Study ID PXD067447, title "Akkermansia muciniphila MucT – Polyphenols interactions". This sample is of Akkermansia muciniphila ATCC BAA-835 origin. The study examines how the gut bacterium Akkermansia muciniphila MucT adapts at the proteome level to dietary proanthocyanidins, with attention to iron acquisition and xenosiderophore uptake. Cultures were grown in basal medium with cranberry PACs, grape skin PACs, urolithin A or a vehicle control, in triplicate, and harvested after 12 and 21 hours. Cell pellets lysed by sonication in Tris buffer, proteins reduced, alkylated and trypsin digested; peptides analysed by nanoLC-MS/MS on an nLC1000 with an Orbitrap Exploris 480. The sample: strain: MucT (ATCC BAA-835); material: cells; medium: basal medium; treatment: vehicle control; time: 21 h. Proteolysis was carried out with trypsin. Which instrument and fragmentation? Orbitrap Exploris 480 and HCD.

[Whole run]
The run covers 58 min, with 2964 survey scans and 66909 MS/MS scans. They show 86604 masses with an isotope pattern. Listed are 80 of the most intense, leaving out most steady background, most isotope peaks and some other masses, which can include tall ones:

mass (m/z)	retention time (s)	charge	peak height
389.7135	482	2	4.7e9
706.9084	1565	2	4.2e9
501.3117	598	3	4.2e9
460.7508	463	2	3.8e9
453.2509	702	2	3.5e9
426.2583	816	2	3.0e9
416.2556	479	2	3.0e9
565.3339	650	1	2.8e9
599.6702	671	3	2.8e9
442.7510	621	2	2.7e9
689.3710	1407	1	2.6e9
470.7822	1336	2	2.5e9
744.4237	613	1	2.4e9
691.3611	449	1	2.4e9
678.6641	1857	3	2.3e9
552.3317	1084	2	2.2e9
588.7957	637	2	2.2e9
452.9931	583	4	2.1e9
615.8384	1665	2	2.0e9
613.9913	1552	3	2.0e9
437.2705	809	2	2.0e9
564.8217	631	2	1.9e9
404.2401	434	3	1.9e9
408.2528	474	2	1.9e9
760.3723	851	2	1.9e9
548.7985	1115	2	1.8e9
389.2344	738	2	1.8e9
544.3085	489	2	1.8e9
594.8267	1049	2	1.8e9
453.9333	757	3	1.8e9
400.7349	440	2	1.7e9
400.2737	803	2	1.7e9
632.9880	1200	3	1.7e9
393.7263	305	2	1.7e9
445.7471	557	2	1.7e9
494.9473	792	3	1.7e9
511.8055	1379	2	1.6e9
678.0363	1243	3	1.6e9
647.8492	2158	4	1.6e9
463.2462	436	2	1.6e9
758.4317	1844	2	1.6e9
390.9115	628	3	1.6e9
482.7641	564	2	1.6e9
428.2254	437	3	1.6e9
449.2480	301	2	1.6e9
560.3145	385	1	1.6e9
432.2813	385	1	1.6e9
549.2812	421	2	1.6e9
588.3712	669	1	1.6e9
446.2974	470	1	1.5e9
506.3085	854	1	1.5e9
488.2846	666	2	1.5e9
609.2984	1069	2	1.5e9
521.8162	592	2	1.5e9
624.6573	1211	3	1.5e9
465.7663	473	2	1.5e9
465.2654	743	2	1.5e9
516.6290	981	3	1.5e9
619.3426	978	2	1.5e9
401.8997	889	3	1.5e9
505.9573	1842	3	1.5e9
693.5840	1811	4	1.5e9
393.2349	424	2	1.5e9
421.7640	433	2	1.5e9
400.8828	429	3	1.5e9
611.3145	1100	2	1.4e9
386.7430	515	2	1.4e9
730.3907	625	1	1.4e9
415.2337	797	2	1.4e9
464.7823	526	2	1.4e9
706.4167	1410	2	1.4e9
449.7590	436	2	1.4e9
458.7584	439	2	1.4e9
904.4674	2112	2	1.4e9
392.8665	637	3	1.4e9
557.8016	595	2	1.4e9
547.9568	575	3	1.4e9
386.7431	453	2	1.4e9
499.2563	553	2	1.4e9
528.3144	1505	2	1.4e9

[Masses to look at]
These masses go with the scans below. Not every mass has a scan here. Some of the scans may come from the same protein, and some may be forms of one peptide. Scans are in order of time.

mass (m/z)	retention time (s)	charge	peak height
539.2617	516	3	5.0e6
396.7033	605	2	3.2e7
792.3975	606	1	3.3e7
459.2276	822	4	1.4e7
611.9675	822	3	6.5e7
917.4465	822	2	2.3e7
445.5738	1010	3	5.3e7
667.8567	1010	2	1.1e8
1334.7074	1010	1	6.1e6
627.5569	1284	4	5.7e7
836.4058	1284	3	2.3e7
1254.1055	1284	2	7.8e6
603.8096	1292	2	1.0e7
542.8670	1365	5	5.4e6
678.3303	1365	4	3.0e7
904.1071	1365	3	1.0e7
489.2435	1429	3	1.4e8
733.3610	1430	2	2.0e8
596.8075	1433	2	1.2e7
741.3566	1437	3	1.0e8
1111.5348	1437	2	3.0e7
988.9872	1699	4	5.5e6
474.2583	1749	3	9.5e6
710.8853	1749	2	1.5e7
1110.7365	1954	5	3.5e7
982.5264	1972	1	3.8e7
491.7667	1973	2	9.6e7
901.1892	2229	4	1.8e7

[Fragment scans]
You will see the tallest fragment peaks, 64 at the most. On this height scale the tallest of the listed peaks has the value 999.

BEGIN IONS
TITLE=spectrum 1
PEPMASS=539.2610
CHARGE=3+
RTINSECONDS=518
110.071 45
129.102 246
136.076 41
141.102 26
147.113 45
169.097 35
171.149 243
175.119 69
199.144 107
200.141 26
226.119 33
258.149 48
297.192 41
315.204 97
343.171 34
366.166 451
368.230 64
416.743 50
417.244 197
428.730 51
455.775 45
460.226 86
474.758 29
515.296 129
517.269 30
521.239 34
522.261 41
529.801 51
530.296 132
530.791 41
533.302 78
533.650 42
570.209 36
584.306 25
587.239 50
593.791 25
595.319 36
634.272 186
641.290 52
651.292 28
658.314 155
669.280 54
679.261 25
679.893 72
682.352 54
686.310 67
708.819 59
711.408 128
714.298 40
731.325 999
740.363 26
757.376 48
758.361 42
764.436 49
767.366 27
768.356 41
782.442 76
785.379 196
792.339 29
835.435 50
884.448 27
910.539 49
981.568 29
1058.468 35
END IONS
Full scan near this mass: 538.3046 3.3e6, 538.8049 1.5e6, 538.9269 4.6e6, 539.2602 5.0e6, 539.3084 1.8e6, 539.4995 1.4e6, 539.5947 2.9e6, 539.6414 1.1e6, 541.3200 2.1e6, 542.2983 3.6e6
Ion assignments: {"175.119": "y1+ +R", "595.319": "y4+ +YKE", "682.352": "y5+ +S", "136.076": "imm Y"}
Putative IDs:
  EPSNKNYTSYKER [0.90]
From: beta-galactosidase (Amuc_0824, B2UQC2)

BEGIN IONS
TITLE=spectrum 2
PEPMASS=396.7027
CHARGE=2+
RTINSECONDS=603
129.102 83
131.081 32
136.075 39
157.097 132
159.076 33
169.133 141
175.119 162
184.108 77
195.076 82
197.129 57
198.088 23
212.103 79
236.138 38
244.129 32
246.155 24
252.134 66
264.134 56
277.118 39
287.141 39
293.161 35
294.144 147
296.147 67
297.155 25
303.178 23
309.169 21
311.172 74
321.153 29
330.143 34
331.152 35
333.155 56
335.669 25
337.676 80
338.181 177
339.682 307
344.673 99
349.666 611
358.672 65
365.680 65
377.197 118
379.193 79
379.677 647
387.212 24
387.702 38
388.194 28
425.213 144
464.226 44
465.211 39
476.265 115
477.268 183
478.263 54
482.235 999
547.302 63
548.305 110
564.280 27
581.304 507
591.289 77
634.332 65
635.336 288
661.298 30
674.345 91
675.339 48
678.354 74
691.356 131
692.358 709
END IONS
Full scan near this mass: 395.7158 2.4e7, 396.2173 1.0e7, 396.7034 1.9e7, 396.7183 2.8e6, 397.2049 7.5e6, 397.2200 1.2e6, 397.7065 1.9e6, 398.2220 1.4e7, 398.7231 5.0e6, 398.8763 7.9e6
Ion assignments: {"175.119": "y1+ +R", "338.181": "y2+ +Y", "425.213": "y3+ +S", "482.235": "y4+ +G", "581.304": "y5+ +V", "678.354": "y6+ +P", "339.682": "y6++", "212.103": "b2+ +NP", "311.172": "b3+ +V", "321.153": "y2-NH3+", "464.226": "y4-H2O+", "465.211": "y4-NH3+", "564.280": "y5-NH3+", "195.076": "b2-NH3+", "293.161": "b3-H2O+", "294.144": "b3-NH3+", "184.108": "a2+", "387.702": "precursor-H2O++", "388.194": "precursor-NH3++", "136.075": "imm Y"}
Putative IDs:
  NPVGSYR [0.99]
From: beta-galactosidase (Amuc_0824, B2UQC2)
Further peaks fit a co-eluting peptide: VGSAVMAR [z=2] - b2+ 157.097, b3+ 244.129, y2+ 246.155, y3+ 377.197, y4+ 476.265, y5+ 547.302, y6+ 634.332, y7+ 691.356

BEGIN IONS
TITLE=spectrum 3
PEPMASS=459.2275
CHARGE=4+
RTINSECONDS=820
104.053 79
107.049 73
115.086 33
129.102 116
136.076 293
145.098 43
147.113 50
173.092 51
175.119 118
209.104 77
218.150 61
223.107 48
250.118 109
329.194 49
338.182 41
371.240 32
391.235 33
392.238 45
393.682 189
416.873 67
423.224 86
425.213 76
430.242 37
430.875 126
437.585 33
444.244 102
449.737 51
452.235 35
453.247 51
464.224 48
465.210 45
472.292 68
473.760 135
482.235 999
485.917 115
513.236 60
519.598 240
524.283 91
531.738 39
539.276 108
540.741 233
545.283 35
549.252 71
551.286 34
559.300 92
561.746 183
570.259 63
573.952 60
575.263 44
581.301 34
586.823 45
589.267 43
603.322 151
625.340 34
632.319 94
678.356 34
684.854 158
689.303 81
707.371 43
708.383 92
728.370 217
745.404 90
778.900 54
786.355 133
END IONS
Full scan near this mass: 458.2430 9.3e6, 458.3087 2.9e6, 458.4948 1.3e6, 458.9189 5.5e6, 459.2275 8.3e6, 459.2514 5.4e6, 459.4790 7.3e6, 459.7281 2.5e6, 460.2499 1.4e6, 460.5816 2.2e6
Relative to scan 2, the neutral mass is about 1041.49 Da heavier. Recurring here: that scan's y1+, y2+, y3+, y4+, y5+ and y6+.
Ion assignments: {"175.119": "y1+ +R", "338.182": "y2+ +Y", "425.213": "y3+ +S", "482.235": "y4+ +G", "581.301": "y5+ +V", "678.356": "y6+ +P", "539.276": "y9++ +ERN", "603.322": "y10++ +K", "684.854": "y11++ +Y", "728.370": "y12++ +S", "485.917": "y12+++", "778.900": "y13++ +T", "519.598": "y13+++", "573.952": "y14+++ +Y", "464.224": "y4-H2O+", "465.210": "y4-NH3+", "513.236": "b8-NH3++", "570.259": "b9-NH3++", "250.118": "a2+", "136.076": "imm Y"}
Putative IDs:
  NYTSYKERNPVGSYR [0.99]
From: beta-galactosidase (Amuc_0824, B2UQC2)
Further peaks fit a co-eluting peptide: MPNMDGPR [z=2] - y3+ 329.194, y5+ 575.263, y6+ 689.303, y7+ 786.355

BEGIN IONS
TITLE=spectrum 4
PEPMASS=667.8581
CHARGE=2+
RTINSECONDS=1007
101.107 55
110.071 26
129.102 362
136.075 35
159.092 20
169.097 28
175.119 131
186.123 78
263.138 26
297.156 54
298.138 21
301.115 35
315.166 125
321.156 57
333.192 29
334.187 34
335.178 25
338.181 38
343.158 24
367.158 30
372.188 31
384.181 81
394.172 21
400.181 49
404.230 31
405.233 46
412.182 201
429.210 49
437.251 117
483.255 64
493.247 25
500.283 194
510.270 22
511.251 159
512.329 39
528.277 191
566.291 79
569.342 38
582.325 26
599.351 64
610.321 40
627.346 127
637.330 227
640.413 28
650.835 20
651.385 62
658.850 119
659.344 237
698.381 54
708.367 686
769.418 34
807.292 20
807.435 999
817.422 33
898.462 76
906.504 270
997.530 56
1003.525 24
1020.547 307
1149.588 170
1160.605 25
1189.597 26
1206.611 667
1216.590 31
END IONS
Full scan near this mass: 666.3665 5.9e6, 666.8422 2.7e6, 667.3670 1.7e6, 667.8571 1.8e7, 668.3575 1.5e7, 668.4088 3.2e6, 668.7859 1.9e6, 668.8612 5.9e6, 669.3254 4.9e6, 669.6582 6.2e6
Ion assignments: {"175.119": "y1+ +R", "338.181": "y2+ +Y", "437.251": "y3+ +V", "566.291": "y4+ +E", "637.330": "y5+ +A", "708.367": "y6+ +A", "807.435": "y7+ +V", "906.504": "y8+ +V", "1020.547": "y9+ +N", "1149.588": "y10+ +E", "1206.611": "y11+ +G", "186.123": "b2+ +KG", "315.166": "b3+ +E", "429.210": "b4+ +N", "528.277": "b5+ +V", "627.346": "b6+ +V", "698.381": "b7+ +A", "769.418": "b8+ +A", "898.462": "b9+ +E", "997.530": "b10+ +V", "321.156": "y2-NH3+", "1003.525": "y9-NH3+", "169.097": "b2-NH3+", "297.156": "b3-H2O+", "298.138": "b3-NH3+", "412.182": "b4-NH3+", "510.270": "b5-H2O+", "511.251": "b5-NH3+", "610.321": "b6-NH3+", "101.107": "a1+", "500.283": "a5+", "599.351": "a6+", "658.850": "precursor-H2O++", "659.344": "precursor-NH3++", "263.138": "int VY", "301.115": "int GEN", "343.158": "int ENV", "400.181": "int GENV", "136.075": "imm Y"}
Putative IDs:
  KGENVVAAEVYR [0.99]
From: beta-galactosidase (Amuc_0824, B2UQC2)

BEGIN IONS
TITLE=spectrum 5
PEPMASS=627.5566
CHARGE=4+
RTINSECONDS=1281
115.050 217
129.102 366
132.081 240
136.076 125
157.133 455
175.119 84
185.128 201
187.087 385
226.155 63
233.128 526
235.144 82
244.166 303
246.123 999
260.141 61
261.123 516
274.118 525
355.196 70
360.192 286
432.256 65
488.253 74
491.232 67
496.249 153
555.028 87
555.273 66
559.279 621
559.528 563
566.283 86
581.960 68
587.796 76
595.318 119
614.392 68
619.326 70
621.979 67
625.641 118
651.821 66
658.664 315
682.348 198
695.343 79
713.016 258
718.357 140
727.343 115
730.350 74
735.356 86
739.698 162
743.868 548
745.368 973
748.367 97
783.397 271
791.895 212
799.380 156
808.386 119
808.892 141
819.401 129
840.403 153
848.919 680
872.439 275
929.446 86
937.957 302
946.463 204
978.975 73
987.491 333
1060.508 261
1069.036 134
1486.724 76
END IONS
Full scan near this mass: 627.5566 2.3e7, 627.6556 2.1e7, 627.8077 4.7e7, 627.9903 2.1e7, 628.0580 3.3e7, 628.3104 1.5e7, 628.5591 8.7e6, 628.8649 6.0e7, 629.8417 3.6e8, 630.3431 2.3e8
Against scan 1, this peptide measures about 891.44 Da heavier. Recurring here: that scan's y1+, y4+ and y5+.
Ion assignments: {"175.119": "y1+ +R", "432.256": "y3+ +KE", "595.318": "y4+ +Y", "682.348": "y5+ +S", "783.397": "y6+ +T", "946.463": "y7+ +Y", "1060.508": "y8+ +N", "651.821": "y10++ +NK", "695.343": "y11++ +S", "1486.724": "y12+ +P", "743.868": "y12++", "496.249": "y12+++", "808.386": "y13++ +E", "872.439": "y14++ +K", "581.960": "y14+++", "937.957": "y15++ +M", "625.641": "y15+++", "987.491": "y16++ +V", "658.664": "y16+++", "1069.036": "y17++ +Y", "713.016": "y17+++", "745.368": "y18+++ +P", "559.279": "y18++++", "274.118": "b2+ +SW", "735.356": "b18+++", "929.446": "y7-NH3+", "799.380": "y13-H2O++", "978.975": "y16-NH3++", "246.123": "a2+", "233.128": "int PY-CO", "260.141": "int MK", "261.123": "int PY", "355.196": "int KEP", "360.192": "int PYV", "488.253": "int VMKE", "491.232": "int PYVM", "619.326": "int PYVMK", "748.367": "int PYVMKE", "136.076": "imm Y", "559.528": "y18++++ isotope", "808.892": "y13++ isotope"}
Putative IDs:
  SWPYVMKEPSNKNYTSYKER [0.99]
From: beta-galactosidase (Amuc_0824, B2UQC2)

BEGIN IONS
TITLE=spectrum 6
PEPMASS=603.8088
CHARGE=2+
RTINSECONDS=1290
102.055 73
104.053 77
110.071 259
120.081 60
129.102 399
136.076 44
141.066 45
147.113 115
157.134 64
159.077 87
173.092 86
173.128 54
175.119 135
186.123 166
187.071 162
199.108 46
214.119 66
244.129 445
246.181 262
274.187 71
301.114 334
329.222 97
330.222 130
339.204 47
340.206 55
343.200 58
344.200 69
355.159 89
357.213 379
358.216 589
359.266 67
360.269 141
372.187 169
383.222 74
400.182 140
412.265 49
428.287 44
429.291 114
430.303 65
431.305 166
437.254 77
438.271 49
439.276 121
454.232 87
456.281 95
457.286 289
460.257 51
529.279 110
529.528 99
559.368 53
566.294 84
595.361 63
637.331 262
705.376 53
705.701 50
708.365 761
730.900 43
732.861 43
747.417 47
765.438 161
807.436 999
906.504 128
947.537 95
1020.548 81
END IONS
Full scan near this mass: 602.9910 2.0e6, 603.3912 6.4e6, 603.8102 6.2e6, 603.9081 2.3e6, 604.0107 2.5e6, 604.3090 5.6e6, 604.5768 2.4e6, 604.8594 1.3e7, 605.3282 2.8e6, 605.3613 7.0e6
Relative to scan 4, the neutral mass is about 128.10 Da lighter. Shared peaks include that scan's y1+, y3+, y4+, y5+, y6+, y7+, y8+ and y9+. Moved by the same mass: scan 4's b3+ to 187.071 (b2+ here), b4+ to 301.114 (b3+ here), b5+ to 400.182 (b4+ here).
Ion assignments: {"175.119": "y1+ +R", "437.254": "y3+ +VY", "566.294": "y4+ +E", "637.331": "y5+ +A", "708.365": "y6+ +A", "807.436": "y7+ +V", "906.504": "y8+ +V", "1020.548": "y9+ +N", "187.071": "b2+ +GE", "301.114": "b3+ +N", "400.182": "b4+ +V", "159.077": "a2+", "372.187": "a4+", "102.055": "imm E", "136.076": "imm Y"}
Putative IDs:
  GENVVAAEVYR [0.99]
From: beta-galactosidase (Amuc_0824, B2UQC2)

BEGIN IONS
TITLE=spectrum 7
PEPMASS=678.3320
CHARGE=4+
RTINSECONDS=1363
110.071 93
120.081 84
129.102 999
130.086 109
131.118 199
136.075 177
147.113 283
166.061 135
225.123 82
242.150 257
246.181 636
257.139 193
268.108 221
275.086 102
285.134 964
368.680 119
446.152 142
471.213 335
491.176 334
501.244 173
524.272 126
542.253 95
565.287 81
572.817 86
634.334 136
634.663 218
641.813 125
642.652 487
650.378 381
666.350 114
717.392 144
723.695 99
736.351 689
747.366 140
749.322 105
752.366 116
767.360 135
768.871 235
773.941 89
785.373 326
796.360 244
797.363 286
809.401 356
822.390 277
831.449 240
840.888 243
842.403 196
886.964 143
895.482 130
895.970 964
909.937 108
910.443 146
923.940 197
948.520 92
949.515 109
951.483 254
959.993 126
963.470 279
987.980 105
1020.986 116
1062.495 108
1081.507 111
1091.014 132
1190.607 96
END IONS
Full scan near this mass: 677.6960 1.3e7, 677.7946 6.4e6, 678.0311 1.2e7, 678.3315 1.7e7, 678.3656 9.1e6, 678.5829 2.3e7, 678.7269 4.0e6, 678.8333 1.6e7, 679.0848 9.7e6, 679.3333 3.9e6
Ion assignments: {"147.113": "y1+ +K", "246.181": "y2+ +V", "524.272": "y4+ +YD", "736.351": "y6+ +PD", "368.680": "y6++", "963.470": "y16++", "642.652": "y16+++", "1020.986": "y17++ +D", "723.695": "y18+++ +K", "747.366": "y19+++ +A", "809.401": "y20+++ +W", "285.134": "b2+ +FH", "471.213": "b3+ +W", "542.253": "b4+ +A", "785.373": "b6+ +KD", "768.871": "b13++", "842.403": "b14++ +F", "923.940": "b15++ +Y", "987.980": "b16++ +K", "129.102": "y1-H2O+", "130.086": "y1-NH3+", "767.360": "b6-H2O+", "257.139": "a2+", "491.176": "int PDYD", "501.244": "int WAKD", "110.071": "imm H", "120.081": "imm F", "136.075": "imm Y"}
Putative IDs:
  FHWAKDPQSRPADFYKPDYDVK [0.99]
From: beta-galactosidase (Amuc_0824, B2UQC2)

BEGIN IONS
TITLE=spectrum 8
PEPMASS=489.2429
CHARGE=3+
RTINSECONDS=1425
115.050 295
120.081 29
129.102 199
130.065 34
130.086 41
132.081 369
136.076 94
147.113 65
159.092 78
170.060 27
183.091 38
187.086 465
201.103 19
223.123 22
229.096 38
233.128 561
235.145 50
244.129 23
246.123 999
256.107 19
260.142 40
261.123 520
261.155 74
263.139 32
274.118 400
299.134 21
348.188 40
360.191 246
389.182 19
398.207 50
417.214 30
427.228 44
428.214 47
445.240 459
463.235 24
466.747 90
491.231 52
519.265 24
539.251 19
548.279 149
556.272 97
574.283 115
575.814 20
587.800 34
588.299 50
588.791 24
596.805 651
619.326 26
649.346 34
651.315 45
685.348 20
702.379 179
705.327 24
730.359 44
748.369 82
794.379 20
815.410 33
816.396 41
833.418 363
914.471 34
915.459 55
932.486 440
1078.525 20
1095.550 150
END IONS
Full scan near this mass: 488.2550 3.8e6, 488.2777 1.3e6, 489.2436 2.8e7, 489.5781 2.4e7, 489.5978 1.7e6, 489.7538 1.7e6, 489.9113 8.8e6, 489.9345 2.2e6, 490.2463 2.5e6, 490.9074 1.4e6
Relative to scan 5, this peptide measures about 1041.49 Da lighter. The peaks in common include that scan's b2+. Moved by the same mass, divided by the ion's charge: that scan's y12+ to 445.240 (y4+ here), y12++ to 223.123 (y4++ here), y15++ to 417.214 (y7++ here), y16++ to 466.747 (y8++ here), y17++ to 548.279 (y9++ here).
Ion assignments: {"147.113": "y1+ +K", "261.155": "y2+ +N", "348.188": "y3+ +S", "445.240": "y4+ +P", "223.123": "y4++", "574.283": "y5+ +E", "702.379": "y6+ +K", "833.418": "y7+ +M", "417.214": "y7++", "932.486": "y8+ +V", "466.747": "y8++", "1095.550": "y9+ +Y", "548.279": "y9++", "596.805": "y10++ +P", "398.207": "y10+++", "274.118": "b2+ +SW", "129.102": "y1-H2O+", "130.086": "y1-NH3+", "244.129": "y2-NH3+", "427.228": "y4-H2O+", "428.214": "y4-NH3+", "556.272": "y5-H2O+", "685.348": "y6-NH3+", "815.410": "y7-H2O+", "816.396": "y7-NH3+", "914.471": "y8-H2O+", "915.459": "y8-NH3+", "1078.525": "y9-NH3+", "587.800": "y10-H2O++", "256.107": "b2-H2O+", "246.123": "a2+", "233.128": "int PY-CO", "235.145": "int YV-CO", "260.142": "int MK", "261.123": "int PY", "263.139": "int YV", "299.134": "int PSN", "360.191": "int PYV", "389.182": "int MKE", "491.231": "int PYVM", "619.326": "int PYVMK", "748.369": "int PYVMKE", "136.076": "imm Y", "159.092": "imm W", "588.299": "y10-H2O++ isotope"}
Putative IDs:
  SWPYVMKEPSNK [0.99]
From: beta-galactosidase (Amuc_0824, B2UQC2)

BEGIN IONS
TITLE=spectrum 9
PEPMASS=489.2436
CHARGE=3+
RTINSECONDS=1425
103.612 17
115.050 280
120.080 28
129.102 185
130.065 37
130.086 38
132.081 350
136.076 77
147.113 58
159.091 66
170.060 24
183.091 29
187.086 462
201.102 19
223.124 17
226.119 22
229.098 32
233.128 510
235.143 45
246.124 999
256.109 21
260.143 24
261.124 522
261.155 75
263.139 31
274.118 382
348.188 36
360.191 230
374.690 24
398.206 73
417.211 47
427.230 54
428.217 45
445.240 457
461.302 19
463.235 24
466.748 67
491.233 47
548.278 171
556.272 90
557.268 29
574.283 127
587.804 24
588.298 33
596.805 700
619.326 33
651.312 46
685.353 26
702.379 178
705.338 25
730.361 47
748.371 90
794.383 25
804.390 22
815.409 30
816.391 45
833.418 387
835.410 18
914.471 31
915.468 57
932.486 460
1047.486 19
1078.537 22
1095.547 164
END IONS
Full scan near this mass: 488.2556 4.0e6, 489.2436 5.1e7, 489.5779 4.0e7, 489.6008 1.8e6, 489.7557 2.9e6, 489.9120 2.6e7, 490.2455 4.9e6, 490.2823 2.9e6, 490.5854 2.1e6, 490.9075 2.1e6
The same precursor as scan 8 and at about the same time. Recurring here: scan 8's y7+, y7++, y8+, y8++, y9+, y9++, y10++ and y10+++.
Ion assignments: {"147.113": "y1+ +K", "261.155": "y2+ +N", "348.188": "y3+ +S", "445.240": "y4+ +P", "223.124": "y4++", "574.283": "y5+ +E", "702.379": "y6+ +K", "833.418": "y7+ +M", "417.211": "y7++", "932.486": "y8+ +V", "466.748": "y8++", "1095.547": "y9+ +Y", "548.278": "y9++", "596.805": "y10++ +P", "398.206": "y10+++", "274.118": "b2+ +SW", "129.102": "y1-H2O+", "130.086": "y1-NH3+", "427.230": "y4-H2O+", "428.217": "y4-NH3+", "556.272": "y5-H2O+", "685.353": "y6-NH3+", "815.409": "y7-H2O+", "816.391": "y7-NH3+", "914.471": "y8-H2O+", "915.468": "y8-NH3+", "587.804": "y10-H2O++", "588.298": "y10-NH3++", "256.109": "b2-H2O+", "246.124": "a2+", "233.128": "int PY-CO", "235.143": "int YV-CO", "260.143": "int MK", "261.124": "int PY", "263.139": "int YV", "360.191": "int PYV", "491.233": "int PYVM", "619.326": "int PYVMK", "748.371": "int PYVMKE", "136.076": "imm Y", "159.091": "imm W"}
Putative IDs:
  SWPYVMKEPSNK [0.99]
From: beta-galactosidase (Amuc_0824, B2UQC2)

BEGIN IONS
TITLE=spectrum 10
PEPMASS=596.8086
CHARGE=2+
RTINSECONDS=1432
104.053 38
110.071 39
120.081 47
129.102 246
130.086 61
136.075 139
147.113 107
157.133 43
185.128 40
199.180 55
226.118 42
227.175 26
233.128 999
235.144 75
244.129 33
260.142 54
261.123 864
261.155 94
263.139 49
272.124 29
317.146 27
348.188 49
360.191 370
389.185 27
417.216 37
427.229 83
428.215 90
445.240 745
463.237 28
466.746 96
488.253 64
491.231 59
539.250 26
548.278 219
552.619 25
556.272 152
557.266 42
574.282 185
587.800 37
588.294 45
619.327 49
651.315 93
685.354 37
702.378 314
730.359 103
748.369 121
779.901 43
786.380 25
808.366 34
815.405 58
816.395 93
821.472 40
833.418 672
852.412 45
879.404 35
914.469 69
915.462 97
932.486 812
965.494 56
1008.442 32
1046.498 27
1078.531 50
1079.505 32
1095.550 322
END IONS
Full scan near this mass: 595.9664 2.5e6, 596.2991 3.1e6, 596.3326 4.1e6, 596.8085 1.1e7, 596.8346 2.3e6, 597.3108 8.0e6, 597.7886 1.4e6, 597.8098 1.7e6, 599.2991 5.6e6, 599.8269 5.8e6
Against scan 8, this peptide measures about 273.10 Da lighter. Recurring here: that scan's y5+, y6+, y7+, y7++, y8+, y8++, y9+ and y9++.
Ion assignments: {"147.113": "y1+ +K", "261.155": "y2+ +N", "348.188": "y3+ +S", "445.240": "y4+ +P", "574.282": "y5+ +E", "702.378": "y6+ +K", "833.418": "y7+ +M", "417.216": "y7++", "932.486": "y8+ +V", "466.746": "y8++", "1095.550": "y9+ +Y", "548.278": "y9++", "261.123": "b2+ +PY", "360.191": "b3+ +V", "491.231": "b4+ +M", "619.327": "b5+ +K", "748.369": "b6+ +E", "1046.498": "b9+ +PSN", "129.102": "y1-H2O+", "130.086": "y1-NH3+", "244.129": "y2-NH3+", "427.229": "y4-H2O+", "428.215": "y4-NH3+", "556.272": "y5-H2O+", "685.354": "y6-NH3+", "815.405": "y7-H2O+", "816.395": "y7-NH3+", "914.469": "y8-H2O+", "915.462": "y8-NH3+", "1078.531": "y9-NH3+", "730.359": "b6-H2O+", "233.128": "a2+", "463.237": "a4+", "587.800": "precursor-H2O++", "588.294": "precursor-NH3++", "235.144": "int YV-CO", "260.142": "int MK", "263.139": "int YV", "389.185": "int MKE", "488.253": "int VMKE", "104.053": "imm M", "136.075": "imm Y"}
Putative IDs:
  PYVMKEPSNK [0.99]
From: beta-galactosidase (Amuc_0824, B2UQC2)

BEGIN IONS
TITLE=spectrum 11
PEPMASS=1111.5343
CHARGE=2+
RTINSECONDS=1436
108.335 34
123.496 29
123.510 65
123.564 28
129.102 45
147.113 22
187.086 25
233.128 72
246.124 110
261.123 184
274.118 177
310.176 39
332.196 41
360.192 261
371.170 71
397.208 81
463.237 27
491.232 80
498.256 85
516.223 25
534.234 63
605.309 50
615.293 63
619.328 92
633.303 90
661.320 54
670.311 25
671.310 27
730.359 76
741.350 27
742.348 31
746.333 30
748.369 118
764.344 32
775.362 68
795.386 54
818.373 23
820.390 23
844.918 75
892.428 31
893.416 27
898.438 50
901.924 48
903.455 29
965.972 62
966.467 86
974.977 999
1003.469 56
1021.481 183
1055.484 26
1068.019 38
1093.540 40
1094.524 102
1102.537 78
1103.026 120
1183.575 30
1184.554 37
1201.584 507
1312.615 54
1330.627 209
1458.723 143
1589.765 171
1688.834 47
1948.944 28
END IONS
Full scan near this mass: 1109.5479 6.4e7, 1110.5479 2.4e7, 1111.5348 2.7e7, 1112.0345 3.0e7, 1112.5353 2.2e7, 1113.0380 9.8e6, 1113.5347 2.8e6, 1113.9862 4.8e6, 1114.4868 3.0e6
Compared with scan 5, the neutral mass is about 285.14 Da lighter. The peaks in common include that scan's b2+. Moved by the same mass: scan 5's y3+ to 147.113 (y1+ here), y4+ to 310.176 (y2+ here), y5+ to 397.208 (y3+ here), y6+ to 498.256 (y4+ here), y7+ to 661.320 (y5+ here).
Ion assignments: {"147.113": "y1+ +K", "310.176": "y2+ +Y", "397.208": "y3+ +S", "498.256": "y4+ +T", "661.320": "y5+ +Y", "775.362": "y6+ +N", "903.455": "y7+ +K", "1201.584": "y10+ +PSN", "1330.627": "y11+ +E", "1458.723": "y12+ +K", "1589.765": "y13+ +M", "795.386": "y13++", "1688.834": "y14+ +V", "844.918": "y14++", "1948.944": "y16+ +PY", "974.977": "y16++", "1068.019": "y17++ +W", "274.118": "b2+ +SW", "371.170": "b3+ +P", "534.234": "b4+ +Y", "633.303": "b5+ +V", "764.344": "b6+ +M", "1021.481": "b8+ +KE", "129.102": "y1-H2O+", "1183.575": "y10-H2O+", "1184.554": "y10-NH3+", "1312.615": "y11-H2O+", "965.972": "y16-H2O++", "966.467": "y16-NH3++", "516.223": "b4-H2O+", "615.293": "b5-H2O+", "746.333": "b6-H2O+", "1003.469": "b8-H2O+", "246.124": "a2+", "605.309": "a5+", "1102.537": "precursor-H2O++", "1103.026": "precursor-NH3++", "233.128": "int PY-CO", "261.123": "int PY", "360.192": "int PYV", "491.232": "int PYVM", "619.328": "int PYVMK", "748.369": "int PYVMKE"}
Putative IDs:
  SWPYVMKEPSNKNYTSYK [0.99]
From: beta-galactosidase (Amuc_0824, B2UQC2)

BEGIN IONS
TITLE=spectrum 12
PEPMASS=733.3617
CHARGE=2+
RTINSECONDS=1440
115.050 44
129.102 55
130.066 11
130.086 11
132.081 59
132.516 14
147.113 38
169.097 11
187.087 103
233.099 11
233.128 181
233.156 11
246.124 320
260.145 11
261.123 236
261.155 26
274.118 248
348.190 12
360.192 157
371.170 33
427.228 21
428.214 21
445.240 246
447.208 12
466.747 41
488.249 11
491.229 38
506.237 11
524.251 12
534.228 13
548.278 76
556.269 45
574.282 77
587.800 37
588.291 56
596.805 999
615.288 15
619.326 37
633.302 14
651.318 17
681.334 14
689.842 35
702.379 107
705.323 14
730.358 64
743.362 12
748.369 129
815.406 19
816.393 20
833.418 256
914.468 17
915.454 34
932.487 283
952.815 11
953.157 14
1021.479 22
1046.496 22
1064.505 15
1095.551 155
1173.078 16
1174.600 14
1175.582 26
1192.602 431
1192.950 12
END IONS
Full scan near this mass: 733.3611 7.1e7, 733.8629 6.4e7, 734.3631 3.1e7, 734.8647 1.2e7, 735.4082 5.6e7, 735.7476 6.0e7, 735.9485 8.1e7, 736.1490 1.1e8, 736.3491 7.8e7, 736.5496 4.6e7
Same neutral mass as scan 9, at another charge and at about the same time. Shared peaks include scan 9's y5+, y6+, y7+, y8+, y8++, y9+, y9++ and y10++.
Ion assignments: {"147.113": "y1+ +K", "261.155": "y2+ +N", "348.190": "y3+ +S", "445.240": "y4+ +P", "574.282": "y5+ +E", "702.379": "y6+ +K", "833.418": "y7+ +M", "932.487": "y8+ +V", "466.747": "y8++", "1095.551": "y9+ +Y", "548.278": "y9++", "1192.602": "y10+ +P", "596.805": "y10++", "689.842": "y11++ +W", "274.118": "b2+ +SW", "371.170": "b3+ +P", "633.302": "b5+ +YV", "1021.479": "b8+ +MKE", "129.102": "y1-H2O+", "130.086": "y1-NH3+", "427.228": "y4-H2O+", "428.214": "y4-NH3+", "556.269": "y5-H2O+", "815.406": "y7-H2O+", "816.393": "y7-NH3+", "914.468": "y8-H2O+", "915.454": "y8-NH3+", "1174.600": "y10-H2O+", "1175.582": "y10-NH3+", "587.800": "y10-H2O++", "588.291": "y10-NH3++", "681.334": "y11-NH3++", "615.288": "b5-H2O+", "246.124": "a2+", "233.128": "int PY-CO", "260.145": "int MK", "261.123": "int PY", "360.192": "int PYV", "491.229": "int PYVM", "619.326": "int PYVMK", "748.369": "int PYVMKE"}
Putative IDs:
  SWPYVMKEPSNK [0.99]
From: beta-galactosidase (Amuc_0824, B2UQC2)

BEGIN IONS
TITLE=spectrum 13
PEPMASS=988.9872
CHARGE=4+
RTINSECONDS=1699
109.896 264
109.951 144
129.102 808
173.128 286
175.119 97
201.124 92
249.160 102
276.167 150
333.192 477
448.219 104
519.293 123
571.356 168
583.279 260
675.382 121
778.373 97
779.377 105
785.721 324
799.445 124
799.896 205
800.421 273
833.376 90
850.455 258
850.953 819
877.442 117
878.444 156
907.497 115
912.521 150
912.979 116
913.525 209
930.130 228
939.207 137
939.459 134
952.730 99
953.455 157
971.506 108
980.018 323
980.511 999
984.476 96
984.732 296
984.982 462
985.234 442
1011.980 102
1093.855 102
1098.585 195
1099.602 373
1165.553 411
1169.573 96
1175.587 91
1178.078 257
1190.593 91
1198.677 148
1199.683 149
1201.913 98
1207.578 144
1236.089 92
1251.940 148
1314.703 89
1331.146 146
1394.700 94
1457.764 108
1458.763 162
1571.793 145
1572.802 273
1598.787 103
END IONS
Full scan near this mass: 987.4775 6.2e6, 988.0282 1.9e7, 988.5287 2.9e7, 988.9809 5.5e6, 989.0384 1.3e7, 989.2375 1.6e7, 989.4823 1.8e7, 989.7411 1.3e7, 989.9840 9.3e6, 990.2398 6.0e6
Ion assignments: {"333.192": "y2+ +WK", "448.219": "y3+ +D", "675.382": "y5+ +VK", "1165.553": "y9+", "583.279": "y9++", "1178.078": "y19++", "785.721": "y19+++", "201.124": "b2+ +SL", "1598.787": "b13+", "799.896": "b13++", "1175.587": "b20++", "1394.700": "b23++ +FYK", "930.130": "b23+++", "1207.578": "b30+++", "129.102": "y1-H2O+", "173.128": "a2+", "984.476": "precursor-H2O++++", "984.732": "precursor-NH3++++", "984.982": "precursor-NH3++++ isotope", "985.234": "precursor-NH3++++ 2nd isotope"}
Putative IDs:
  SLNGQWKFHWAKDPQSRPADFYKPDYDVKDWK [0.90]
From: beta-galactosidase (Amuc_0824, B2UQC2)
Further peaks fit a co-eluting peptide: YLKNGSDVWLNNPVVTR [z=2] - y1+ 175.119, y2+ 276.167, b4+ 519.293, y5+ 571.356, b7+ 778.373, y7+ 799.445, b8+ 877.442, y8+ 912.521

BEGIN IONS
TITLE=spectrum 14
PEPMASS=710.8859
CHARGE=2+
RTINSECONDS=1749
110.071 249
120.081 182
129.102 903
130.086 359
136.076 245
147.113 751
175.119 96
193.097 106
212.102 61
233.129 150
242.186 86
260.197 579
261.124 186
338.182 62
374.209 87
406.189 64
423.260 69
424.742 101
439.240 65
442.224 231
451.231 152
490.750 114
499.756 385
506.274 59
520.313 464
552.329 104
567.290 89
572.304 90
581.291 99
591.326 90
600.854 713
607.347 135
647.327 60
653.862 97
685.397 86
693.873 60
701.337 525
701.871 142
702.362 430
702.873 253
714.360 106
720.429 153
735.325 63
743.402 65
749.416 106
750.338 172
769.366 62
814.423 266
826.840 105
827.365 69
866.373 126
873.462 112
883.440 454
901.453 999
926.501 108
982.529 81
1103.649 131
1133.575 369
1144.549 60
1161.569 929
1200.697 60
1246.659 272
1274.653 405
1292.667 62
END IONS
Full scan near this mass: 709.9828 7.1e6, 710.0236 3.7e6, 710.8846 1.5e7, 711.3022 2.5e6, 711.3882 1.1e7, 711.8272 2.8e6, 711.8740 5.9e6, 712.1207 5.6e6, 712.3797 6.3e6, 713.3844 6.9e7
Ion assignments: {"147.113": "y1+ +K", "260.197": "y2+ +L", "423.260": "y3+ +Y", "520.313": "y4+ +P", "607.347": "y5+ +S", "720.429": "y6+ +I", "982.529": "y8+ +FD", "653.862": "y11++ +PAR", "212.102": "b2+ +NP", "439.240": "b4+ +AR", "701.337": "b6+ +FD", "814.423": "b7+ +I", "901.453": "b8+ +S", "451.231": "b8++", "499.756": "b9++ +P", "1161.569": "b10+ +Y", "581.291": "b10++", "1274.653": "b11+ +L", "129.102": "y1-H2O+", "130.086": "y1-NH3+", "242.186": "y2-H2O+", "883.440": "b8-H2O+", "442.224": "b8-H2O++", "490.750": "b9-H2O++", "1144.549": "b10-NH3+", "873.462": "a8+", "1133.575": "a10+", "1246.659": "a11+", "701.871": "precursor-H2O++", "233.129": "int PY-CO", "261.124": "int PY", "374.209": "int PYL", "120.081": "imm F", "136.076": "imm Y"}
Putative IDs:
  NPARFDISPYLK [0.99]
From: beta-galactosidase (Amuc_0824, B2UQC2)

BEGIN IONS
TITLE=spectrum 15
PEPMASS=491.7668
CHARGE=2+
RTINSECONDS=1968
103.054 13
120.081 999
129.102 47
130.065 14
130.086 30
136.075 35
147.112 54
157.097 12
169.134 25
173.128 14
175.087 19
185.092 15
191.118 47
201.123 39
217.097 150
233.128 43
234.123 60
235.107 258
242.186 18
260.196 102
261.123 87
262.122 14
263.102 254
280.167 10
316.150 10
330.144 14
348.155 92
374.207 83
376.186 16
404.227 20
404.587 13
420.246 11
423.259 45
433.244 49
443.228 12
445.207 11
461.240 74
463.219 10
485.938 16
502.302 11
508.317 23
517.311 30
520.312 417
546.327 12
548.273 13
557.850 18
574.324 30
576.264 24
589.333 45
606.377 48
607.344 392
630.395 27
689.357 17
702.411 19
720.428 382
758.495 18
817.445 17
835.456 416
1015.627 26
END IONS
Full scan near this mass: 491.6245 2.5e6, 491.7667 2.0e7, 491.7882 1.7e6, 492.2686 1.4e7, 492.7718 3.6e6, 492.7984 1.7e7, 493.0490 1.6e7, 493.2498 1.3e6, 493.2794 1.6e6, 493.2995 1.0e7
Against scan 14, the neutral mass is about 438.24 Da lighter. Recurring here: scan 14's y1+, y2+, y3+, y4+, y5+ and y6+. Moved by the same mass: scan 14's b6+ to 263.102 (b2+ here), b7+ to 376.186 (b3+ here), b8+ to 463.219 (b4+ here).
Ion assignments: {"147.112": "y1+ +K", "260.196": "y2+ +L", "423.259": "y3+ +Y", "520.312": "y4+ +P", "607.344": "y5+ +S", "720.428": "y6+ +I", "835.456": "y7+ +D", "263.102": "b2+ +FD", "376.186": "b3+ +I", "463.219": "b4+ +S", "129.102": "y1-H2O+", "130.086": "y1-NH3+", "242.186": "y2-H2O+", "502.302": "y4-H2O+", "589.333": "y5-H2O+", "702.411": "y6-H2O+", "817.445": "y7-H2O+", "445.207": "b4-H2O+", "235.107": "a2+", "157.097": "int SP-CO", "173.128": "int IS-CO", "185.092": "int SP", "201.123": "int IS", "233.128": "int PY-CO", "261.123": "int PY", "316.150": "int DIS", "330.144": "int SPY-H2O", "348.155": "int SPY", "374.207": "int PYL", "461.240": "int ISPY", "120.081": "imm F", "136.075": "imm Y"}
Putative IDs:
  FDISPYLK [0.99]
From: beta-galactosidase (Amuc_0824, B2UQC2)

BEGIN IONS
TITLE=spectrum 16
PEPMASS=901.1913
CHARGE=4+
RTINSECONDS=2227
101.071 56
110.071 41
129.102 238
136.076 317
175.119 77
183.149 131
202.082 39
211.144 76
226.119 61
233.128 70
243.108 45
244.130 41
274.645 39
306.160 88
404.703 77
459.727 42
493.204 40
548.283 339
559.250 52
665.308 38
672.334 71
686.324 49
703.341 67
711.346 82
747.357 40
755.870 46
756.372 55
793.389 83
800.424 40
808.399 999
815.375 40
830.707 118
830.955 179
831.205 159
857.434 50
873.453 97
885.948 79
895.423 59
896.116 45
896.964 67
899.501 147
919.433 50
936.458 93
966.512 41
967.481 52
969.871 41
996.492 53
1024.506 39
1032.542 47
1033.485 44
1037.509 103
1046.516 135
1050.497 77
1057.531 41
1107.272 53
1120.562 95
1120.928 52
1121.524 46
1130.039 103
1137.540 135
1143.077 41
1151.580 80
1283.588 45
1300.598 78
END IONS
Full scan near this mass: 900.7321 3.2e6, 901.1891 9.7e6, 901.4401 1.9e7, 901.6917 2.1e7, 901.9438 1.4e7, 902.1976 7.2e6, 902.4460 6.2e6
Ion assignments: {"175.119": "y1+ +R", "226.119": "y3++ +FE", "548.283": "y4+ +P", "274.645": "y4++", "711.346": "y5+ +Y", "808.399": "y6+ +P", "404.703": "y6++", "936.458": "y7+ +Q", "1050.497": "y8+ +N", "1137.540": "y9+ +S", "1300.598": "y10+ +Y", "755.870": "y12++ +PI", "559.250": "b4+", "672.334": "b5+ +I", "800.424": "b6+ +K", "899.501": "b7+ +V", "857.434": "b14++", "885.948": "b15++ +G", "967.481": "b16++ +Y", "1046.516": "b18++ +GT", "1151.580": "b20++ +PI", "919.433": "y7-NH3+", "459.727": "y7-H2O++", "747.357": "y12-NH3++", "1037.509": "b18-H2O++", "1143.077": "b20-NH3++", "183.149": "int PI-CO", "202.082": "int SN", "211.144": "int PI", "243.108": "int NQ", "493.204": "int YSNQ", "703.341": "int PIYSNQ", "101.071": "imm Q", "136.076": "imm Y", "756.372": "y12++ isotope"}
Putative IDs:
  DWKEIKVPSSWQTQGYGTPIYSNQPYPFER [0.99]
From: beta-galactosidase (Amuc_0824, B2UQC2)

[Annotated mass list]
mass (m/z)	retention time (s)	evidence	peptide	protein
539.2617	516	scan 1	EPSNKNYTSYKER	beta-galactosidase (B2UQC2)
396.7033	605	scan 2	NPVGSYR	beta-galactosidase (B2UQC2)
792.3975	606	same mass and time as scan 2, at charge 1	NPVGSYR	beta-galactosidase (B2UQC2)
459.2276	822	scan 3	NYTSYKERNPVGSYR	beta-galactosidase (B2UQC2)
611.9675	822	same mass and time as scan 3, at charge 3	NYTSYKERNPVGSYR	beta-galactosidase (B2UQC2)
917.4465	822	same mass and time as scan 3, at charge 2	NYTSYKERNPVGSYR	beta-galactosidase (B2UQC2)
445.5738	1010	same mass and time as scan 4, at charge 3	KGENVVAAEVYR	beta-galactosidase (B2UQC2)
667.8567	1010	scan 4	KGENVVAAEVYR	beta-galactosidase (B2UQC2)
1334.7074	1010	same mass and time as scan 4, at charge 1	KGENVVAAEVYR	beta-galactosidase (B2UQC2)
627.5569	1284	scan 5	SWPYVMKEPSNKNYTSYKER	beta-galactosidase (B2UQC2)
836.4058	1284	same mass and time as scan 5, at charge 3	SWPYVMKEPSNKNYTSYKER	beta-galactosidase (B2UQC2)
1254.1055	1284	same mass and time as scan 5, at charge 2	SWPYVMKEPSNKNYTSYKER	beta-galactosidase (B2UQC2)
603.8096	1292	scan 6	GENVVAAEVYR	beta-galactosidase (B2UQC2)
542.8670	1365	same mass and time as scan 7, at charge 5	FHWAKDPQSRPADFYKPDYDVK	beta-galactosidase (B2UQC2)
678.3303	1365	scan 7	FHWAKDPQSRPADFYKPDYDVK	beta-galactosidase (B2UQC2)
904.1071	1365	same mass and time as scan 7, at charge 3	FHWAKDPQSRPADFYKPDYDVK	beta-galactosidase (B2UQC2)
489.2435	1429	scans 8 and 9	SWPYVMKEPSNK	beta-galactosidase (B2UQC2)
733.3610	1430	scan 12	SWPYVMKEPSNK	beta-galactosidase (B2UQC2)
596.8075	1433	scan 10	PYVMKEPSNK	beta-galactosidase (B2UQC2)
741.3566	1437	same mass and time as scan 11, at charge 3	SWPYVMKEPSNKNYTSYK	beta-galactosidase (B2UQC2)
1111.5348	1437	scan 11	SWPYVMKEPSNKNYTSYK	beta-galactosidase (B2UQC2)
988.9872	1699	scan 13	SLNGQWKFHWAKDPQSRPADFYKPDYDVKDWK	beta-galactosidase (B2UQC2)
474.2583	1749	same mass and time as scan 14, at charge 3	NPARFDISPYLK	beta-galactosidase (B2UQC2)
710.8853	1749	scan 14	NPARFDISPYLK	beta-galactosidase (B2UQC2)
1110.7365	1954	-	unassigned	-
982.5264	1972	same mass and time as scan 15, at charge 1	FDISPYLK	beta-galactosidase (B2UQC2)
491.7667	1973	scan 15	FDISPYLK	beta-galactosidase (B2UQC2)
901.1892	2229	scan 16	DWKEIKVPSSWQTQGYGTPIYSNQPYPFER	beta-galactosidase (B2UQC2)

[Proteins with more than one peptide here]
- Scans 1, 2, 3, 4, 5, 6, 7, 8, 9, 10, 11, 12, 13, 14, 15 and 16: 14 peptides of beta-galactosidase (Amuc_0824, B2UQC2). These scans cover residues 79-164 and 206-229 of its 1264 residues.